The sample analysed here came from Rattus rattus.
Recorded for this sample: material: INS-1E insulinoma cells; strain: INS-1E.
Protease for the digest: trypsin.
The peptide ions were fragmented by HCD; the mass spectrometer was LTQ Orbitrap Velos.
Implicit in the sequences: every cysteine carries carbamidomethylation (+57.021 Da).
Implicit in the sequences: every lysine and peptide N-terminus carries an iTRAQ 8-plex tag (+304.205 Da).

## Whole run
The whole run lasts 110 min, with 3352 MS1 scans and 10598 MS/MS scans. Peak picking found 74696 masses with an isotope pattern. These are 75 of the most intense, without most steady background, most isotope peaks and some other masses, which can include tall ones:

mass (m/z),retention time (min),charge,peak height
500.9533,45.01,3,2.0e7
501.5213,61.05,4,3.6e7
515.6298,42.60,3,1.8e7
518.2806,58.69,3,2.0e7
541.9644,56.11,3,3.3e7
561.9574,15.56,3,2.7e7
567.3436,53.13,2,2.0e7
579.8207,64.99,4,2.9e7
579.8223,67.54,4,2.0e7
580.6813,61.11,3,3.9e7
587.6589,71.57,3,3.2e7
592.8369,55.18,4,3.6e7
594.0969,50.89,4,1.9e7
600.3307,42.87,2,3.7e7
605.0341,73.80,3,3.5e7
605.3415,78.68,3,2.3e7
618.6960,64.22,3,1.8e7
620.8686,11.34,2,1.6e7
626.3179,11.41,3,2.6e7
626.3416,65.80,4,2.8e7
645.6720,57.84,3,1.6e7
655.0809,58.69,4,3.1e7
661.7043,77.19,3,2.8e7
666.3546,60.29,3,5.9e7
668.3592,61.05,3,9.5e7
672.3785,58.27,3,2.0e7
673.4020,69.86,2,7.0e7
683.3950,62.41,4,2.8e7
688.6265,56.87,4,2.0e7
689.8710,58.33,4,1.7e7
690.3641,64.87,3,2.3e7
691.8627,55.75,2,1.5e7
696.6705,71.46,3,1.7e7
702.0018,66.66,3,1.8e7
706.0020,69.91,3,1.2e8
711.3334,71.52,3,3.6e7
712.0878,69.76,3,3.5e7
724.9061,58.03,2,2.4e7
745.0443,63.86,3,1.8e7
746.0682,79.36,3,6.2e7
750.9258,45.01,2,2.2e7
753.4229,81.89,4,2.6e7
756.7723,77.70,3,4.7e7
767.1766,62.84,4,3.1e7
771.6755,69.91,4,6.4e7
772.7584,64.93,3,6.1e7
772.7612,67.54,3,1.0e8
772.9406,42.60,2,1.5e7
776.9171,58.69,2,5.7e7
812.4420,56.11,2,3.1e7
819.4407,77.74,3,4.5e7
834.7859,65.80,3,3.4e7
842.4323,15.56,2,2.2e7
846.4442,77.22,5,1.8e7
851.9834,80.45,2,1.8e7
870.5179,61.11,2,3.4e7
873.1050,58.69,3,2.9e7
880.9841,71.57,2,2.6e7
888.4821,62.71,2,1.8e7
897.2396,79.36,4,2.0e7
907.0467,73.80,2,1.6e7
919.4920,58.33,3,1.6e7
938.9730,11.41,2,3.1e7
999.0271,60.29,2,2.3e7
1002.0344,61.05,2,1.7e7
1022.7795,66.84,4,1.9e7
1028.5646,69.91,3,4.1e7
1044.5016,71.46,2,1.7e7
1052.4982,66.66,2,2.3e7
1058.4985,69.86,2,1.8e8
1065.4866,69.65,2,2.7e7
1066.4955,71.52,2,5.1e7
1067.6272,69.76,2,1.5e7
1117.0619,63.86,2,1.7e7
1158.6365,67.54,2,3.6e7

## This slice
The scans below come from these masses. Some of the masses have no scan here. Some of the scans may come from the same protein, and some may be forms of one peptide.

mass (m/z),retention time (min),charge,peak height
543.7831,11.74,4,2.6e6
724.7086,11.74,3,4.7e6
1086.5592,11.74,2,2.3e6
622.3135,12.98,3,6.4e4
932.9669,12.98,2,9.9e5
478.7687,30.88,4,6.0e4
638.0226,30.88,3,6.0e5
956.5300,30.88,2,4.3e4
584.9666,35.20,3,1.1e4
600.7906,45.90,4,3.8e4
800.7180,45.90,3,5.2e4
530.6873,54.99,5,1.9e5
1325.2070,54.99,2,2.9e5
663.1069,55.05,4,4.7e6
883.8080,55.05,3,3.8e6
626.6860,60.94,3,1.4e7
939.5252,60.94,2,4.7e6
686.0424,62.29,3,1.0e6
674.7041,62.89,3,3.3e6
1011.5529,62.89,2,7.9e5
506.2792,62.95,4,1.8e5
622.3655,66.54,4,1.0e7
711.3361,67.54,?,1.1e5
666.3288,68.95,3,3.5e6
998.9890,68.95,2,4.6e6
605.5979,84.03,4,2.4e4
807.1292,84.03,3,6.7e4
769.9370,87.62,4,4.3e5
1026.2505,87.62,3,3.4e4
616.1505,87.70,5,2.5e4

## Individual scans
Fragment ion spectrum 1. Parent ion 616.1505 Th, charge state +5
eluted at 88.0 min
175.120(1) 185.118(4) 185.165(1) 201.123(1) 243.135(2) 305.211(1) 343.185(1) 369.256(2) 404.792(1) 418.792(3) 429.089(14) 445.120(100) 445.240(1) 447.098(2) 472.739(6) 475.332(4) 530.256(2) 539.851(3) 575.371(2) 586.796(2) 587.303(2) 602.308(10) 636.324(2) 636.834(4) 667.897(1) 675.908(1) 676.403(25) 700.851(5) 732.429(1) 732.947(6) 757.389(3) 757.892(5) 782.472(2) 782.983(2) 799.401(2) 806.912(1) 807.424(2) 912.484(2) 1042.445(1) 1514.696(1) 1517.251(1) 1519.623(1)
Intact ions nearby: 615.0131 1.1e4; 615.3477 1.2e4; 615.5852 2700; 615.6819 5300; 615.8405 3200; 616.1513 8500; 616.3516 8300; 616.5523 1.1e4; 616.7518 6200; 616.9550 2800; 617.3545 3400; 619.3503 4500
Interpretation: KVIEASDIVLEVLDARDPLGCR
Match confidence: 0.99
From: Guanine nucleotide-binding protein-like 3 (Gnl3, Q811S9, Rattus norvegicus)
Annotated peaks:
mz,ion
175.12,y1+
305.21,intact tag
369.26,b1++
418.79,b2++
472.74,y8++
475.33,b3++
530.26,y9++
539.85,b4++
575.37,b5++
586.80,y10++
587.30,y10++ iso1
602.31,y5+
636.32,y11++
667.90,b7-NH3++
676.40,b7++
700.85,y12++
732.95,b8++
757.39,y13++
757.89,y13++ iso1
782.47,b9++
782.98,b9++ iso1
806.91,y14++
912.48,y16-NH3++
1042.45,y9-NH3+

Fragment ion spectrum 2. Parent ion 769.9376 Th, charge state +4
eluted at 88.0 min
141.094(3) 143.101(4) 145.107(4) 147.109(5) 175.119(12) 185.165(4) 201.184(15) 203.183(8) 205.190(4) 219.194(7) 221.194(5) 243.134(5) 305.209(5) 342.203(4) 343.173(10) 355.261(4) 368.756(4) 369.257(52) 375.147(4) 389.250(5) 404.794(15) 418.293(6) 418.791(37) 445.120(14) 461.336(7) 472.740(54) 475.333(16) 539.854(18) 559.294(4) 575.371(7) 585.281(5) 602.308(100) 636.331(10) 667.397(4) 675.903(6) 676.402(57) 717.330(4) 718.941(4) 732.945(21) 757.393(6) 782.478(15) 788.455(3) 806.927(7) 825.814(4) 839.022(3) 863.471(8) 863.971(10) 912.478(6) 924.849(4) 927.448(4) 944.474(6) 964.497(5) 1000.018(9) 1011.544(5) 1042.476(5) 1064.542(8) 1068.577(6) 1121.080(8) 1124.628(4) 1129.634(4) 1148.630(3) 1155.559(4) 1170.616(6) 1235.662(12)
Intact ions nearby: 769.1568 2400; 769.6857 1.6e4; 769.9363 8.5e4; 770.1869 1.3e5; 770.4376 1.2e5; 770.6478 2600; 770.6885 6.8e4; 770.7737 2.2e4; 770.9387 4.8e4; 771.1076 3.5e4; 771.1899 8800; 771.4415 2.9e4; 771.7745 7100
The same neutral mass as scan 1, at another charge and at about the same time. Shared peaks include that scan's b8++, b9++, y1+, y5+, y8++, y11++, y13++ and y14++.
Interpretation: KVIEASDIVLEVLDARDPLGCR
Match confidence: 0.99
From: Guanine nucleotide-binding protein-like 3 (Gnl3, Q811S9, Rattus norvegicus)
Annotated peaks:
mz,ion
175.12,y1+
243.13,IE internal
305.21,intact tag
342.20,VIE internal
343.17,DAR internal
369.26,b1++
375.15,y3-NH3+
418.79,b2++
472.74,y8++
475.33,b3++
539.85,b4++
575.37,b5++
585.28,y5-NH3+
602.31,y5+
636.33,y11++
667.40,b7-H2O++
676.40,b7++
717.33,y6+
732.95,b8++
757.39,y13++
782.48,b9++
806.93,y14++
825.81,b17+++
839.02,b10++
863.47,y15++
863.97,y15++ iso1
912.48,y16-NH3++
927.45,y8-NH3+
944.47,y8+
964.50,y17++
1000.02,y18++
1042.48,y9-NH3+
1064.54,y19++
1121.08,y20++
1155.56,y10-NH3+
1170.62,y21++

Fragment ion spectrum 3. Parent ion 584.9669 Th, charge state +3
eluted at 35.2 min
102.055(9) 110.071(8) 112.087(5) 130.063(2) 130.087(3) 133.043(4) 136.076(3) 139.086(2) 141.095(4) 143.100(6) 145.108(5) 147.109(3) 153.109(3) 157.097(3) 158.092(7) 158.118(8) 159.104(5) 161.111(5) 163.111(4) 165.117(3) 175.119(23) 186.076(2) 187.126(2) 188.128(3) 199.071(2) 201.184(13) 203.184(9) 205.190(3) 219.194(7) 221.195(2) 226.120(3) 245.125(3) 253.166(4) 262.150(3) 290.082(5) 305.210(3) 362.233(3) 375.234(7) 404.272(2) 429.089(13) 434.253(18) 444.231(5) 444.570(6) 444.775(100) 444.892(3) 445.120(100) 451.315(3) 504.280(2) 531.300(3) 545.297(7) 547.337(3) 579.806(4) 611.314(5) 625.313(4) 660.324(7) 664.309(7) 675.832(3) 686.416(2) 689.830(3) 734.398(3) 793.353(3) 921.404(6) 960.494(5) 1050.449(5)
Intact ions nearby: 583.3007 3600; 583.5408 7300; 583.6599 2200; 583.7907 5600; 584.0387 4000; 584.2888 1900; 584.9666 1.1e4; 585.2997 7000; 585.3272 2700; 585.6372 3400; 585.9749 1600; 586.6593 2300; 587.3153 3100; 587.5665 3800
Interpretation: ELREGAECELSR
Match confidence: 0.99
From: Stromal interaction molecule 2 (Stim2, A0A8I6A6S4, Rattus norvegicus)
Annotated peaks:
mz,ion
102.06,E immonium
112.09,R-NH3 immonium
133.04,C(cam) immonium
158.09,y1-NH3+
175.12,y1+
245.13,y2-NH3+
262.15,y2+
305.21,intact tag
375.23,y3+
434.25,b1+
504.28,y4+
545.30,b7++
547.34,b2+
625.31,b8++
660.32,y11++
664.31,y5+
686.42,b3-NH3+
689.83,b9++
793.35,y6+
921.40,y8+
1050.45,y9+

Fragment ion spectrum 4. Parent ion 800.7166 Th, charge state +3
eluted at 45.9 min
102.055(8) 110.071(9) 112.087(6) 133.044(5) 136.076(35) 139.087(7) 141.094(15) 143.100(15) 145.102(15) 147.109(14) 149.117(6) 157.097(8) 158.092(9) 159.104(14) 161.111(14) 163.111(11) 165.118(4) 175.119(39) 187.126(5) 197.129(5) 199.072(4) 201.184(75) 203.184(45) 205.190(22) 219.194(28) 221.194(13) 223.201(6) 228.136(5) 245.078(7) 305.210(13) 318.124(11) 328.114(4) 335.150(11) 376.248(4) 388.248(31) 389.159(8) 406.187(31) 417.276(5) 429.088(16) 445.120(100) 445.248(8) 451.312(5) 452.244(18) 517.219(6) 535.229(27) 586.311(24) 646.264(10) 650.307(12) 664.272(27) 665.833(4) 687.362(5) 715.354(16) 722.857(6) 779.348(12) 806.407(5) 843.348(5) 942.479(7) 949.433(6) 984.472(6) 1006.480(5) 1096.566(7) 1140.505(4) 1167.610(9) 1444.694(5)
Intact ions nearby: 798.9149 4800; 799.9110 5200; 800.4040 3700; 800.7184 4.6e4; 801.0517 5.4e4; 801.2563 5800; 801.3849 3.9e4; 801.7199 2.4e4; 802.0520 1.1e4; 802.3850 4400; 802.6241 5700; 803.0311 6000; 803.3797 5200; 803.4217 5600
Interpretation: M[Oxidation]M[Oxidation]DEINYAKEEACR
Match confidence: 0.99
From: Stromal interaction molecule 2 (Stim2, A0A8I6A6S4, Rattus norvegicus)
Annotated peaks:
mz,ion
102.06,E immonium
112.09,R-NH3 immonium
133.04,C(cam) immonium
136.08,Y immonium
158.09,y1-NH3+
175.12,y1+
305.21,intact tag
318.12,y2-NH3+
335.15,y2+
389.16,y3-NH3+
406.19,y3+
452.24,b1+
517.22,y4-H2O+
535.23,y4+
646.26,y5-H2O+
650.31,y13+++
664.27,y5+
665.83,y8++
722.86,y9++
779.35,b4-CH4SO+
843.35,b4+
1006.48,b6-CH4SO+
1096.57,y6+
1167.61,y7+
1444.69,y9+

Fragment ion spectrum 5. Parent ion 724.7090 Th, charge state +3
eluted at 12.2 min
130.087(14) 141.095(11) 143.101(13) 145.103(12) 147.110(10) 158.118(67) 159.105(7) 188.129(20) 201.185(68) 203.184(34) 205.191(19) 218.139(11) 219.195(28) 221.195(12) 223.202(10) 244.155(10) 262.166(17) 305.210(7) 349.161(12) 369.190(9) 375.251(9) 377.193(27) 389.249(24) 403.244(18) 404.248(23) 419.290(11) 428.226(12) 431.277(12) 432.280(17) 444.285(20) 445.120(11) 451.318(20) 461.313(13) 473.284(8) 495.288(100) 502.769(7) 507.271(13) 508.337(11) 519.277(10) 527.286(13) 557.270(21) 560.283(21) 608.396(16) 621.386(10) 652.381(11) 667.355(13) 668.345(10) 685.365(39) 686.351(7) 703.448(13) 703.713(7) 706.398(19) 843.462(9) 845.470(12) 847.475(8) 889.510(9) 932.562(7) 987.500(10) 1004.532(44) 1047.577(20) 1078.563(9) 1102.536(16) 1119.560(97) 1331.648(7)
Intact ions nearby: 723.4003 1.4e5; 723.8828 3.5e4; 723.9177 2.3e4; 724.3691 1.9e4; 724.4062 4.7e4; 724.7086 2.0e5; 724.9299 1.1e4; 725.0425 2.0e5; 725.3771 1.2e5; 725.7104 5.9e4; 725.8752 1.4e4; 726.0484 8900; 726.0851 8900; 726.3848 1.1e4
Interpretation: RLEGEDDPDRSM[Oxidation]K
Match confidence: 0.99
From: Chromogranin-A (Chga, P10354, Rattus norvegicus)
Annotated peaks:
mz,ion
305.21,intact tag
369.19,PDR internal
451.32,y1+
461.31,b1+
495.29,y6-CH4SO++
502.77,b6++
527.29,y6++
560.28,b7++
621.39,y3-CH4SO+
703.45,b3+
889.51,b5+
987.50,b6-NH3+
1004.53,b6+
1102.54,b7-NH3+
1119.56,b7+
1331.65,b9+

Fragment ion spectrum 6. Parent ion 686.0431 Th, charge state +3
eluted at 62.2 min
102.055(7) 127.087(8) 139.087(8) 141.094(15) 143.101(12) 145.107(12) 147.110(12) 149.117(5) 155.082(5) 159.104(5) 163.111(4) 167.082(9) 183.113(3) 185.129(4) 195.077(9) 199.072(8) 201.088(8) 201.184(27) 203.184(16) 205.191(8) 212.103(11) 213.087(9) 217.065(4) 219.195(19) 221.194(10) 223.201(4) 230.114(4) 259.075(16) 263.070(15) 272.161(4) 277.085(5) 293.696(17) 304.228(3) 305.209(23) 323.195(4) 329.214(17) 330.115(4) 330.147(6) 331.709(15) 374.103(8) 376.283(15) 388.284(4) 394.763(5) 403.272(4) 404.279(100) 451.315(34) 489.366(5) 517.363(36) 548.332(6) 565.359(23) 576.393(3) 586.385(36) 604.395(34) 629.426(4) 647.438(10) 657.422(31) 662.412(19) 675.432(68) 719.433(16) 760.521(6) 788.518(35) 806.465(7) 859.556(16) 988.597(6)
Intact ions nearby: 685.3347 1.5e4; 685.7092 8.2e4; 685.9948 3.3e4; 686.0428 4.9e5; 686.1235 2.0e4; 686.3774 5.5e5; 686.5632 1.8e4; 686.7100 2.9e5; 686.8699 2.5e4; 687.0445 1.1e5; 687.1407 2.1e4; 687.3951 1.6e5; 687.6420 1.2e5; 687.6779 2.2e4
Interpretation: VISALAEM[Oxidation]DSGPNK
Match confidence: 0.99
From: Kinesin-like protein KIF1A (Kif1a, F1M4A4, Rattus norvegicus)
Annotated peaks:
mz,ion
102.06,E immonium
127.09,GP-CO internal
155.08,GP internal
185.13,AL internal
201.09,AE internal
212.10,PN internal
259.08,EM[Oxidation]-H2O internal
263.07,M[Oxidation]D internal
272.16,ISA internal
277.09,EM[Oxidation] internal
305.21,intact tag
323.20,y3-NH3++
331.71,y3++
376.28,a1+
404.28,b1+
451.32,y1+
489.37,a2+
517.36,b2+
548.33,y2-NH3+
565.36,y2+
586.39,b3-H2O+
604.40,b3+
647.44,a4+
657.42,b4-H2O+
662.41,y3+
675.43,b4+
719.43,y4+
760.52,a5+
788.52,b5+
806.47,y5+
859.56,b6+
988.60,b7+

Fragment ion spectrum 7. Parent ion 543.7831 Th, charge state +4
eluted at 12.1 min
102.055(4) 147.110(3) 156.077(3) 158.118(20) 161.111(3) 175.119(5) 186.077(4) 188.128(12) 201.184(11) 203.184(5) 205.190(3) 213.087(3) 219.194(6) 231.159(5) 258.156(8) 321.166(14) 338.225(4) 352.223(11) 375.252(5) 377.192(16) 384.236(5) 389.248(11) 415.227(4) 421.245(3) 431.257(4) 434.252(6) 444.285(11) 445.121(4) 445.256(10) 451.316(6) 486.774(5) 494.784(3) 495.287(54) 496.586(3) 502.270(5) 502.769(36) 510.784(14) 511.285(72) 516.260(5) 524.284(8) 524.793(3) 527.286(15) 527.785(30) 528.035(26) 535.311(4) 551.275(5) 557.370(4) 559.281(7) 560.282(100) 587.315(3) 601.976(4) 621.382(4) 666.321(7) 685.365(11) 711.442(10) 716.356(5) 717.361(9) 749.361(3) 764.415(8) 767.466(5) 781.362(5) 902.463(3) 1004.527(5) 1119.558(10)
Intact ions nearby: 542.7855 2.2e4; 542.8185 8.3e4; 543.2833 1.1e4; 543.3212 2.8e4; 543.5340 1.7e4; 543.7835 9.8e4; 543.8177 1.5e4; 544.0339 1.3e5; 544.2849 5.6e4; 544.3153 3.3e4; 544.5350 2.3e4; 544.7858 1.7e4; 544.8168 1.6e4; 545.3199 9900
The same neutral mass as scan 5, at another charge and at about the same time. The peaks in common include that scan's b6+, b6++, b7+, b7++, y1+ and y6++.
Interpretation: RLEGEDDPDRSM[Oxidation]K
Match confidence: 0.99
From: Chromogranin-A (Chga, P10354, Rattus norvegicus)
Annotated peaks:
mz,ion
102.06,E immonium
231.16,b1++
352.22,b3++
389.25,y4-CH4SO++
421.25,y4++
445.26,b5++
451.32,y1+
495.29,y6-CH4SO++
496.59,b10+++
502.77,b6++
527.29,y6++
527.79,prec-CH4SO++++
528.04,prec-CH4SO++++ iso1
551.28,b7-H2O++
557.37,b2-NH3+
560.28,b7++
621.38,y3-CH4SO+
666.32,b9++
1004.53,b6+
1119.56,b7+

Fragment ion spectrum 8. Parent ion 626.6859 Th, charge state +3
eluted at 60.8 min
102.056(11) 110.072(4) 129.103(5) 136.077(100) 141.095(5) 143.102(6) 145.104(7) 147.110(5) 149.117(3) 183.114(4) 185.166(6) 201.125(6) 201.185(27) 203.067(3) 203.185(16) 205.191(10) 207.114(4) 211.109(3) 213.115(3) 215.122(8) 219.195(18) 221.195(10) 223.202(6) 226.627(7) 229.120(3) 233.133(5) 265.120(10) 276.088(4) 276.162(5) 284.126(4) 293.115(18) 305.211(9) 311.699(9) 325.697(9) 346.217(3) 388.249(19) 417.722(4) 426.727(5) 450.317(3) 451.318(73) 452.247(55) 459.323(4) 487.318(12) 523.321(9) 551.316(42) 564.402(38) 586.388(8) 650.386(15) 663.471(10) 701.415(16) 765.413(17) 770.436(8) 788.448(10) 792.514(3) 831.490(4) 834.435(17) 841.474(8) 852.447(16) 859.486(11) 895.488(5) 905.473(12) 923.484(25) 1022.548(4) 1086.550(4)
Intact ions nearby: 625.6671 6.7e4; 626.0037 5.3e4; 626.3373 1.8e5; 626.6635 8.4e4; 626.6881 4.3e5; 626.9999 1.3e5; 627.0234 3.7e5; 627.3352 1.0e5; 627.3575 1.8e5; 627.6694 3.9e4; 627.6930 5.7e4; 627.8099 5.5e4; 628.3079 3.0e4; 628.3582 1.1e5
Interpretation: M[Oxidation]VVDSAYEVIK
Match confidence: 0.99
From: L-lactate dehydrogenase B chain (Ldhb, P42123, Rattus norvegicus)
Annotated peaks:
mz,ion
102.06,E immonium
136.08,Y immonium
201.13,EV-CO internal
203.07,DS internal
211.11,EV-H2O internal
229.12,EV internal
265.12,YE-CO internal
293.12,YE internal
305.21,intact tag
388.25,y4-NH3++
451.32,y1+
452.25,b1+
487.32,b2-CH4SO+
523.32,a2+
551.32,b2+
564.40,y2+
586.39,b3-CH4SO+
650.39,b3+
663.47,y3+
701.42,b4-CH4SO+
765.41,b4+
788.45,b5-CH4SO+
792.51,y4+
834.44,b5-H2O+
852.45,b5+
859.49,b6-CH4SO+
895.49,a6+
905.47,b6-H2O+
923.48,b6+
1022.55,b7-CH4SO+
1086.55,b7+

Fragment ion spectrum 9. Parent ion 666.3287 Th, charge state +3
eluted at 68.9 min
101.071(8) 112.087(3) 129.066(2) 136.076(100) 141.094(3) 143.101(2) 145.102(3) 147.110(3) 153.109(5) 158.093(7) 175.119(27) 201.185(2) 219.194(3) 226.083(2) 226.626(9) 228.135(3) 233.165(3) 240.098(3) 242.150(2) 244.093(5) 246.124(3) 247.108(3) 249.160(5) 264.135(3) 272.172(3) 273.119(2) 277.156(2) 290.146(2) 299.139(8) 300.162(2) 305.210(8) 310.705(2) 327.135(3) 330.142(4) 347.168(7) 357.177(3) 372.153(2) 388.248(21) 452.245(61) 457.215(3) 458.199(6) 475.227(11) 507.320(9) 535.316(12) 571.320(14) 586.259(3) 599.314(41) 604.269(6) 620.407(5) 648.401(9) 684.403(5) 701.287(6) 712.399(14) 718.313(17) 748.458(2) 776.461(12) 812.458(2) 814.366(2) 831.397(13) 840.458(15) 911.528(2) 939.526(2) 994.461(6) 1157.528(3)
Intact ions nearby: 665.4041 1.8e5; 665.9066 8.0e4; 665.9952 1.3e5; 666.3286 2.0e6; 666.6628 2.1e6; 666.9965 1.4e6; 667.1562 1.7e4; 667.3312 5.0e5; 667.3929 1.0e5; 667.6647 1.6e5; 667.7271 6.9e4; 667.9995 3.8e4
Interpretation: M[Oxidation]FLQYYLNEQGDR
Match confidence: 0.99
From: H/ACA ribonucleoprotein complex subunit 3 (Nop10, D3ZMP6, Rattus norvegicus)
Annotated peaks:
mz,ion
101.07,Q immonium
112.09,R-NH3 immonium
136.08,Y immonium
158.09,y1-NH3+
175.12,y1+
226.08,NE-H2O internal
228.14,LN internal
242.15,LQ internal
244.09,NE internal
249.16,YL-CO internal
273.12,y2-NH3+
277.16,YL internal
290.15,y2+
299.14,YY-CO internal
305.21,intact tag
327.14,YY internal
330.14,y3-NH3+
347.17,y3+
357.18,LNE internal
372.15,NEQ internal
452.25,b1+
457.22,y4-H2O+
458.20,y4-NH3+
475.23,y4+
535.32,b2-CH4SO+
571.32,a2+
586.26,y5-H2O+
599.31,b2+
604.27,y5+
648.40,b3-CH4SO+
684.40,a3+
701.29,y6-NH3+
712.40,b3+
718.31,y6+
776.46,b4-CH4SO+
812.46,a4+
814.37,y7-NH3+
831.40,y7+
840.46,b4+
939.53,b5-CH4SO+
994.46,y8+
1157.53,y9+

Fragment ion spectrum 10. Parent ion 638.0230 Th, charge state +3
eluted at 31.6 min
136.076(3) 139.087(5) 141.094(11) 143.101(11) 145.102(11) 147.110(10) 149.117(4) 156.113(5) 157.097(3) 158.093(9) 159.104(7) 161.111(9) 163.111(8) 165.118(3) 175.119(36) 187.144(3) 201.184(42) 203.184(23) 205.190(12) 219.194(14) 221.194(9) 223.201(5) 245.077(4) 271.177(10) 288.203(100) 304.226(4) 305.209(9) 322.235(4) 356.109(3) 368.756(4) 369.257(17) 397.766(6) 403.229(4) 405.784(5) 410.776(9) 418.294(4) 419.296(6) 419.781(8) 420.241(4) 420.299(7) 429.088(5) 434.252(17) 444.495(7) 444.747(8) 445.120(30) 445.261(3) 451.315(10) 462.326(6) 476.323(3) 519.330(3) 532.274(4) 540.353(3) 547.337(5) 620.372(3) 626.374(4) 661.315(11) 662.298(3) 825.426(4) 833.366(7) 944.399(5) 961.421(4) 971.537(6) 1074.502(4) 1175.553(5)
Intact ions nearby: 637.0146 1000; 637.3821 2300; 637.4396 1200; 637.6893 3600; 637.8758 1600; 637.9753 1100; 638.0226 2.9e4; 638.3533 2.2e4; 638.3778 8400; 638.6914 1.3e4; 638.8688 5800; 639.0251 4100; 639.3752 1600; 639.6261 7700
Interpretation: KTIQGDEEDLR
Match confidence: 0.99
From: Alpha-soluble NSF attachment protein (Napa, P54921, Rattus norvegicus)
Annotated peaks:
mz,ion
158.09,y1-NH3+
175.12,y1+
271.18,y2-NH3+
288.20,y2+
305.21,intact tag
369.26,b1++
403.23,y3+
410.78,b2-H2O++
419.78,b2++
476.32,b3++
532.27,y4+
540.35,b4++
626.37,b6++
661.32,y5+
833.37,y7+
944.40,y8-NH3+
961.42,y8+
1074.50,y9+
1175.55,y10+

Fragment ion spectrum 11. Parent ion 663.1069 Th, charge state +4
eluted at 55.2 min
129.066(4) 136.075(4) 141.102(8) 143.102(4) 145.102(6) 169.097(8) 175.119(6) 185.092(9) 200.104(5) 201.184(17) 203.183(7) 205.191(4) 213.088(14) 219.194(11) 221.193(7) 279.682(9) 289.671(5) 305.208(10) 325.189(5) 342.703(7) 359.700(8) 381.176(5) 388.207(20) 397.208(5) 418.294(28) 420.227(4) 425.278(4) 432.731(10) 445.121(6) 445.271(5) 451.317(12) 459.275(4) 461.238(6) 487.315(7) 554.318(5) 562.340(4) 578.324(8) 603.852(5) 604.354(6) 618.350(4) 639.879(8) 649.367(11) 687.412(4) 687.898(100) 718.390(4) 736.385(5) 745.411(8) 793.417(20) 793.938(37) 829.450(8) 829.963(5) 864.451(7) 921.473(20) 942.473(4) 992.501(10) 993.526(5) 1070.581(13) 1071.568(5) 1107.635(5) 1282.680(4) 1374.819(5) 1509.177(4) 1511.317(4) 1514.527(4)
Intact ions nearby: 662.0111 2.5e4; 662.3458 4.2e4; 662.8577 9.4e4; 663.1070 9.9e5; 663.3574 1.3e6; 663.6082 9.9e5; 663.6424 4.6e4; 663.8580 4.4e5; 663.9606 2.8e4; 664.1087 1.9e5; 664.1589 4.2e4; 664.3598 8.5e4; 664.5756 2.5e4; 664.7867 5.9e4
Interpretation: LCASGAGAAPDPAVEEIREK
Match confidence: 0.99
From: Cytosolic Fe-S cluster assembly factor NUBP1 (Nubp1, Q5I0L4, Rattus norvegicus)
Annotated peaks:
mz,ion
129.07,GA internal
141.10,AP-CO internal
169.10,AP internal
185.09,PD-CO internal
200.10,AGA internal
213.09,PD internal
305.21,intact tag
381.18,APDP internal
397.21,PAVE internal
418.29,b1+
425.28,y4++
451.32,y1+
554.32,y6++
562.34,y2-H2O+
578.32,b2+
603.85,y7++
604.35,y7++ iso1
649.37,b3+
687.90,y9++
718.39,b4-H2O+
736.39,b4+
745.41,y10++
793.42,b5+
793.94,y11++
829.45,y12++
829.96,y12++ iso1
864.45,b6+
921.47,b7+
992.50,b8+
1107.64,y6+

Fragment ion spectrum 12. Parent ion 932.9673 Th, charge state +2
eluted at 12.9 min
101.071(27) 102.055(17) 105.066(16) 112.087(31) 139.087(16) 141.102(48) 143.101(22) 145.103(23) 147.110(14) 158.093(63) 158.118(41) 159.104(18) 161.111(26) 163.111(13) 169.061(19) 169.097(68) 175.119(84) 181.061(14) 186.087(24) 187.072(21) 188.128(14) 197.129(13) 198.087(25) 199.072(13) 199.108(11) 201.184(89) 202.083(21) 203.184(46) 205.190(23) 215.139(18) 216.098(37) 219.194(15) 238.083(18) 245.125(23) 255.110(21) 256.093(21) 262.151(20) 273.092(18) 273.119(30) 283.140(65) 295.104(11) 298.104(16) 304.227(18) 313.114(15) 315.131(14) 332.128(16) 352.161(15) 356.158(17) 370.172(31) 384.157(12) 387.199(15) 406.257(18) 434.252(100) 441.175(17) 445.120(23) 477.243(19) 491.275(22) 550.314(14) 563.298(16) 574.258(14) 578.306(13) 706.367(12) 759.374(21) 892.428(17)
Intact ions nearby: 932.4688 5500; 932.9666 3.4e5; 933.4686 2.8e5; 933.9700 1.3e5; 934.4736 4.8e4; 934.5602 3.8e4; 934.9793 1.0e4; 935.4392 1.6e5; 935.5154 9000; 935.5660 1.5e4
Interpretation: EGSQGELTPANSQSR
Match confidence: 0.99
From: COP9 signalosome complex subunit 1 (Gps1, P97834, Rattus norvegicus)
Annotated peaks:
mz,ion
101.07,Q immonium
102.06,E immonium
112.09,R-NH3 immonium
158.09,y1-NH3+
175.12,y1+
245.13,y2-NH3+
255.11,GSQ-H2O internal
262.15,y2+
273.12,GSQ internal
283.14,PAN internal
315.13,QGE internal
370.17,PANS internal
406.26,a1+
434.25,b1+
477.24,y4+
491.28,b2+
550.31,a3+
574.26,y5-NH3+
578.31,b3+
706.37,b4+
759.37,y7+
892.43,b6+

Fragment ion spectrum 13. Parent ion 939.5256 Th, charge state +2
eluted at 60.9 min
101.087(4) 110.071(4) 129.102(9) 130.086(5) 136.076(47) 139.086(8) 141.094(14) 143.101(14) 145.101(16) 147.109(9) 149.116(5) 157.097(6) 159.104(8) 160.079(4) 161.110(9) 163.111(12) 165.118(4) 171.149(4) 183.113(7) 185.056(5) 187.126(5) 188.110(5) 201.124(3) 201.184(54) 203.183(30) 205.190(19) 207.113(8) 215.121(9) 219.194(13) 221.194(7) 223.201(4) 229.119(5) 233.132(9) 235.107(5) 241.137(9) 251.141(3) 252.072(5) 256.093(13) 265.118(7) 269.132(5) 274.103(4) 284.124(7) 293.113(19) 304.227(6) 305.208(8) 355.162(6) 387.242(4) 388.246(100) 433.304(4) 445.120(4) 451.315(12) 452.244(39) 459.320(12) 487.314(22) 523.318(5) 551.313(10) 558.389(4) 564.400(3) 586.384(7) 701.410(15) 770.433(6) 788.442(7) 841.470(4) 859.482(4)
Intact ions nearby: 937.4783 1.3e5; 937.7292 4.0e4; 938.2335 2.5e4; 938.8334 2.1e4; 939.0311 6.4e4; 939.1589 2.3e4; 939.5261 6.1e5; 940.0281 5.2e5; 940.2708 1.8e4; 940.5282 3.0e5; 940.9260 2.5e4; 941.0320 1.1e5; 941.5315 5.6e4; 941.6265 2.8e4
Same neutral mass as scan 8, in a different charge state and at about the same time. Recurring here: scan 8's b1+, b2+, y1+ and y2+.
Interpretation: M[Oxidation]VVDSAYEVIK
Match confidence: 0.90
From: L-lactate dehydrogenase B chain (Ldhb, P42123, Rattus norvegicus)
Annotated peaks:
mz,ion
136.08,Y immonium
305.21,intact tag
433.30,y1-H2O+
451.32,y1+
452.24,b1+
487.31,b2-CH4SO+
523.32,a2+
551.31,b2+
564.40,y2+
586.38,b3-CH4SO+
701.41,b4-CH4SO+
788.44,b5-CH4SO+
859.48,b6-CH4SO+

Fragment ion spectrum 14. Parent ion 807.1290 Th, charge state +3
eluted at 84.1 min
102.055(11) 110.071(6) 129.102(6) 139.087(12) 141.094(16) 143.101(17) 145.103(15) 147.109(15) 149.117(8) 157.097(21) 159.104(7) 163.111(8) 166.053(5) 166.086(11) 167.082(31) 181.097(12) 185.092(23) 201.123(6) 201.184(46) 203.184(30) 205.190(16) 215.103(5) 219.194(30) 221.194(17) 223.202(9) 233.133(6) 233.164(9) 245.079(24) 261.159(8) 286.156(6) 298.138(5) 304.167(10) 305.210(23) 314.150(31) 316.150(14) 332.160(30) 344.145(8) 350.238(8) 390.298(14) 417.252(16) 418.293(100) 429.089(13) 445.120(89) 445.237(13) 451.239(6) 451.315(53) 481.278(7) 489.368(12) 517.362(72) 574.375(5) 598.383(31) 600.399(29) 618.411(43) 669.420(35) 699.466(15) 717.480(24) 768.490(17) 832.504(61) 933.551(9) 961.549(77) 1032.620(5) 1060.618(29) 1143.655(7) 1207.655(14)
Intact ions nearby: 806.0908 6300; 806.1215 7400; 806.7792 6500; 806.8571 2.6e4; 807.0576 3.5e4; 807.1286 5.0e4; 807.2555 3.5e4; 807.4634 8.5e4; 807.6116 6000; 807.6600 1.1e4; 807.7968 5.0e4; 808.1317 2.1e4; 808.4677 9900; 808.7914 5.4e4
Interpretation: LVTVDEVM[Oxidation]PSFLVAFK
Match confidence: 0.99
From: Octanoyl-[acyl-carrier-protein]:protein N-octanoyltransferase LIPT2, mitochondrial (Lipt2, A6I6L6, Rattus norvegicus)
Annotated peaks:
mz,ion
102.06,E immonium
157.10,PS-CO internal
167.08,PS-H2O internal
185.09,PS internal
201.12,VT internal
215.10,VD internal
233.16,FL-CO internal
245.08,DE internal
261.16,FL internal
298.14,TVD-H2O internal
305.21,intact tag
314.15,PSF-H2O internal
316.15,TVD internal
332.16,PSF internal
344.15,VDE internal
390.30,a1+
418.29,b1+
445.24,PSFL internal
451.32,y1+
489.37,a2+
517.36,b2+
598.38,y2+
600.40,b3-H2O+
618.41,b3+
669.42,y3+
699.47,b4-H2O+
717.48,b4+
768.49,y4+
832.50,b5+
933.55,a6+
961.55,b6+
1032.62,a7+
1060.62,b7+
1143.66,b8-CH4SO+
1207.66,b8+

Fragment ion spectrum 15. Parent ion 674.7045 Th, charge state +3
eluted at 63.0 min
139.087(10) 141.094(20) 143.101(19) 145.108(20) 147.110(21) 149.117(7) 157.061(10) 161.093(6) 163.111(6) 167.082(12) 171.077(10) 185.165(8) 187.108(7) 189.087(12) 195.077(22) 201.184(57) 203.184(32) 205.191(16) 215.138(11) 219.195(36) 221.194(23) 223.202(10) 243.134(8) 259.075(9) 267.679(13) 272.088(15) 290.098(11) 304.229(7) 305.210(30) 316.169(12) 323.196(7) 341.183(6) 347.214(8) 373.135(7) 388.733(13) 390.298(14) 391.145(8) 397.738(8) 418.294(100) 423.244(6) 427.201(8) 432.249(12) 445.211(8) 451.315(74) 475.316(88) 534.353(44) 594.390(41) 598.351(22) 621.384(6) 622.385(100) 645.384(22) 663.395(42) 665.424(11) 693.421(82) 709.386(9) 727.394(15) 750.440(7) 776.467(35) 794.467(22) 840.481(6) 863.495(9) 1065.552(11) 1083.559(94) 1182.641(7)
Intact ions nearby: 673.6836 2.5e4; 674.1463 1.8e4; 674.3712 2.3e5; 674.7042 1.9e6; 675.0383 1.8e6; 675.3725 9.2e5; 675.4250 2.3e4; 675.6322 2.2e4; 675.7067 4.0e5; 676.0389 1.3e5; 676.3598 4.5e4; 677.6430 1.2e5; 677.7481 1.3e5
Interpretation: LGFATSSDVIEM[Oxidation]K
Match confidence: 0.99
From: Exosome RNA helicase MTR4 (Mtrex, A0A8I5ZXU0, Rattus norvegicus)
Annotated peaks:
mz,ion
161.09,TS-CO internal
171.08,TS-H2O internal
189.09,TS internal
215.14,IE-CO internal
243.13,IE internal
272.09,SSD-H2O internal
290.10,SSD internal
305.21,intact tag
390.30,a1+
391.15,TSSD internal
418.29,b1+
451.32,y1+
475.32,b2+
534.35,y2-CH4SO+
594.39,a3+
598.35,y2+
622.39,b3+
663.40,y3-CH4SO+
665.42,a4+
693.42,b4+
709.39,y3-H2O+
727.39,y3+
776.47,b5-H2O+
794.47,b5+
840.48,y4+
863.50,b6-H2O+
1065.55,b8-H2O+
1083.56,b8+
1182.64,b9+

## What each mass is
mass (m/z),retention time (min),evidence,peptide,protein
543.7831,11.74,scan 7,RLEGEDDPDRSM[Oxidation]K,Chga
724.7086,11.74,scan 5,RLEGEDDPDRSM[Oxidation]K,Chga
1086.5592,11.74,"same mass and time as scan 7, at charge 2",RLEGEDDPDRSM[Oxidation]K,Chga
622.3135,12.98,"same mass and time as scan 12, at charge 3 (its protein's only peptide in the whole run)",EGSQGELTPANSQSR,Gps1 (rests on one peptide)
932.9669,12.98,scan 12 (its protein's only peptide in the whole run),EGSQGELTPANSQSR,Gps1 (rests on one peptide)
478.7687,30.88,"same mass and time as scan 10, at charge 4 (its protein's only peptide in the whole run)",KTIQGDEEDLR,Napa (rests on one peptide)
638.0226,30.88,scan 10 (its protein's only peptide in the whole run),KTIQGDEEDLR,Napa (rests on one peptide)
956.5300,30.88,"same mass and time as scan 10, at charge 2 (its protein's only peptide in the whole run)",KTIQGDEEDLR,Napa (rests on one peptide)
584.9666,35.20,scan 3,ELREGAECELSR,Stim2
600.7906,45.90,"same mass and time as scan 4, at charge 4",M[Oxidation]M[Oxidation]DEINYAKEEACR,Stim2
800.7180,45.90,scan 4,M[Oxidation]M[Oxidation]DEINYAKEEACR,Stim2
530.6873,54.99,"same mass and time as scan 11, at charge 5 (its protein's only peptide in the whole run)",LCASGAGAAPDPAVEEIREK,Nubp1 (rests on one peptide)
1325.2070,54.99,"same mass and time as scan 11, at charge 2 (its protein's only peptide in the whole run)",LCASGAGAAPDPAVEEIREK,Nubp1 (rests on one peptide)
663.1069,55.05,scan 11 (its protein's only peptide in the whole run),LCASGAGAAPDPAVEEIREK,Nubp1 (rests on one peptide)
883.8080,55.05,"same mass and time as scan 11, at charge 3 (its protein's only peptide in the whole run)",LCASGAGAAPDPAVEEIREK,Nubp1 (rests on one peptide)
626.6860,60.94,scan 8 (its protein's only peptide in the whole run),M[Oxidation]VVDSAYEVIK,Ldhb (rests on one peptide)
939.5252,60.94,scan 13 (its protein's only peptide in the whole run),M[Oxidation]VVDSAYEVIK,Ldhb (rests on one peptide)
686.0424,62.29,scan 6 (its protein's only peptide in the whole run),VISALAEM[Oxidation]DSGPNK,Kif1a (rests on one peptide)
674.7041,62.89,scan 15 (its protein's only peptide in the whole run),LGFATSSDVIEM[Oxidation]K,Mtrex (rests on one peptide)
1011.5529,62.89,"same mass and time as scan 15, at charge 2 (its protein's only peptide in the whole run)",LGFATSSDVIEM[Oxidation]K,Mtrex (rests on one peptide)
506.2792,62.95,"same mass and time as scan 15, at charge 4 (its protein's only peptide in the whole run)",LGFATSSDVIEM[Oxidation]K,Mtrex (rests on one peptide)
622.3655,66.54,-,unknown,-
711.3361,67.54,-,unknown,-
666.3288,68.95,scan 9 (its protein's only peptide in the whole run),M[Oxidation]FLQYYLNEQGDR,Nop10 (rests on one peptide)
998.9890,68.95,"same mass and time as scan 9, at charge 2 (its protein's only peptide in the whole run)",M[Oxidation]FLQYYLNEQGDR,Nop10 (rests on one peptide)
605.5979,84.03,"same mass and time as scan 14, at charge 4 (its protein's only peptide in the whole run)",LVTVDEVM[Oxidation]PSFLVAFK,Lipt2 (rests on one peptide)
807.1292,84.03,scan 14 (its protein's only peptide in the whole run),LVTVDEVM[Oxidation]PSFLVAFK,Lipt2 (rests on one peptide)
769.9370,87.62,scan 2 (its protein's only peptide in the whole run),KVIEASDIVLEVLDARDPLGCR,Gnl3 (rests on one peptide)
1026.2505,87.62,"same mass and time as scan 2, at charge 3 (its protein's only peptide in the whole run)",KVIEASDIVLEVLDARDPLGCR,Gnl3 (rests on one peptide)
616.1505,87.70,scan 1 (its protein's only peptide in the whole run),KVIEASDIVLEVLDARDPLGCR,Gnl3 (rests on one peptide)

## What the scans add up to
- Scans 3 and 4: 2 peptides of Stromal interaction molecule 2 (Stim2, A0A8I6A6S4, Rattus norvegicus). These scans cover residues 356-369 and 372-383 of its 817 residues.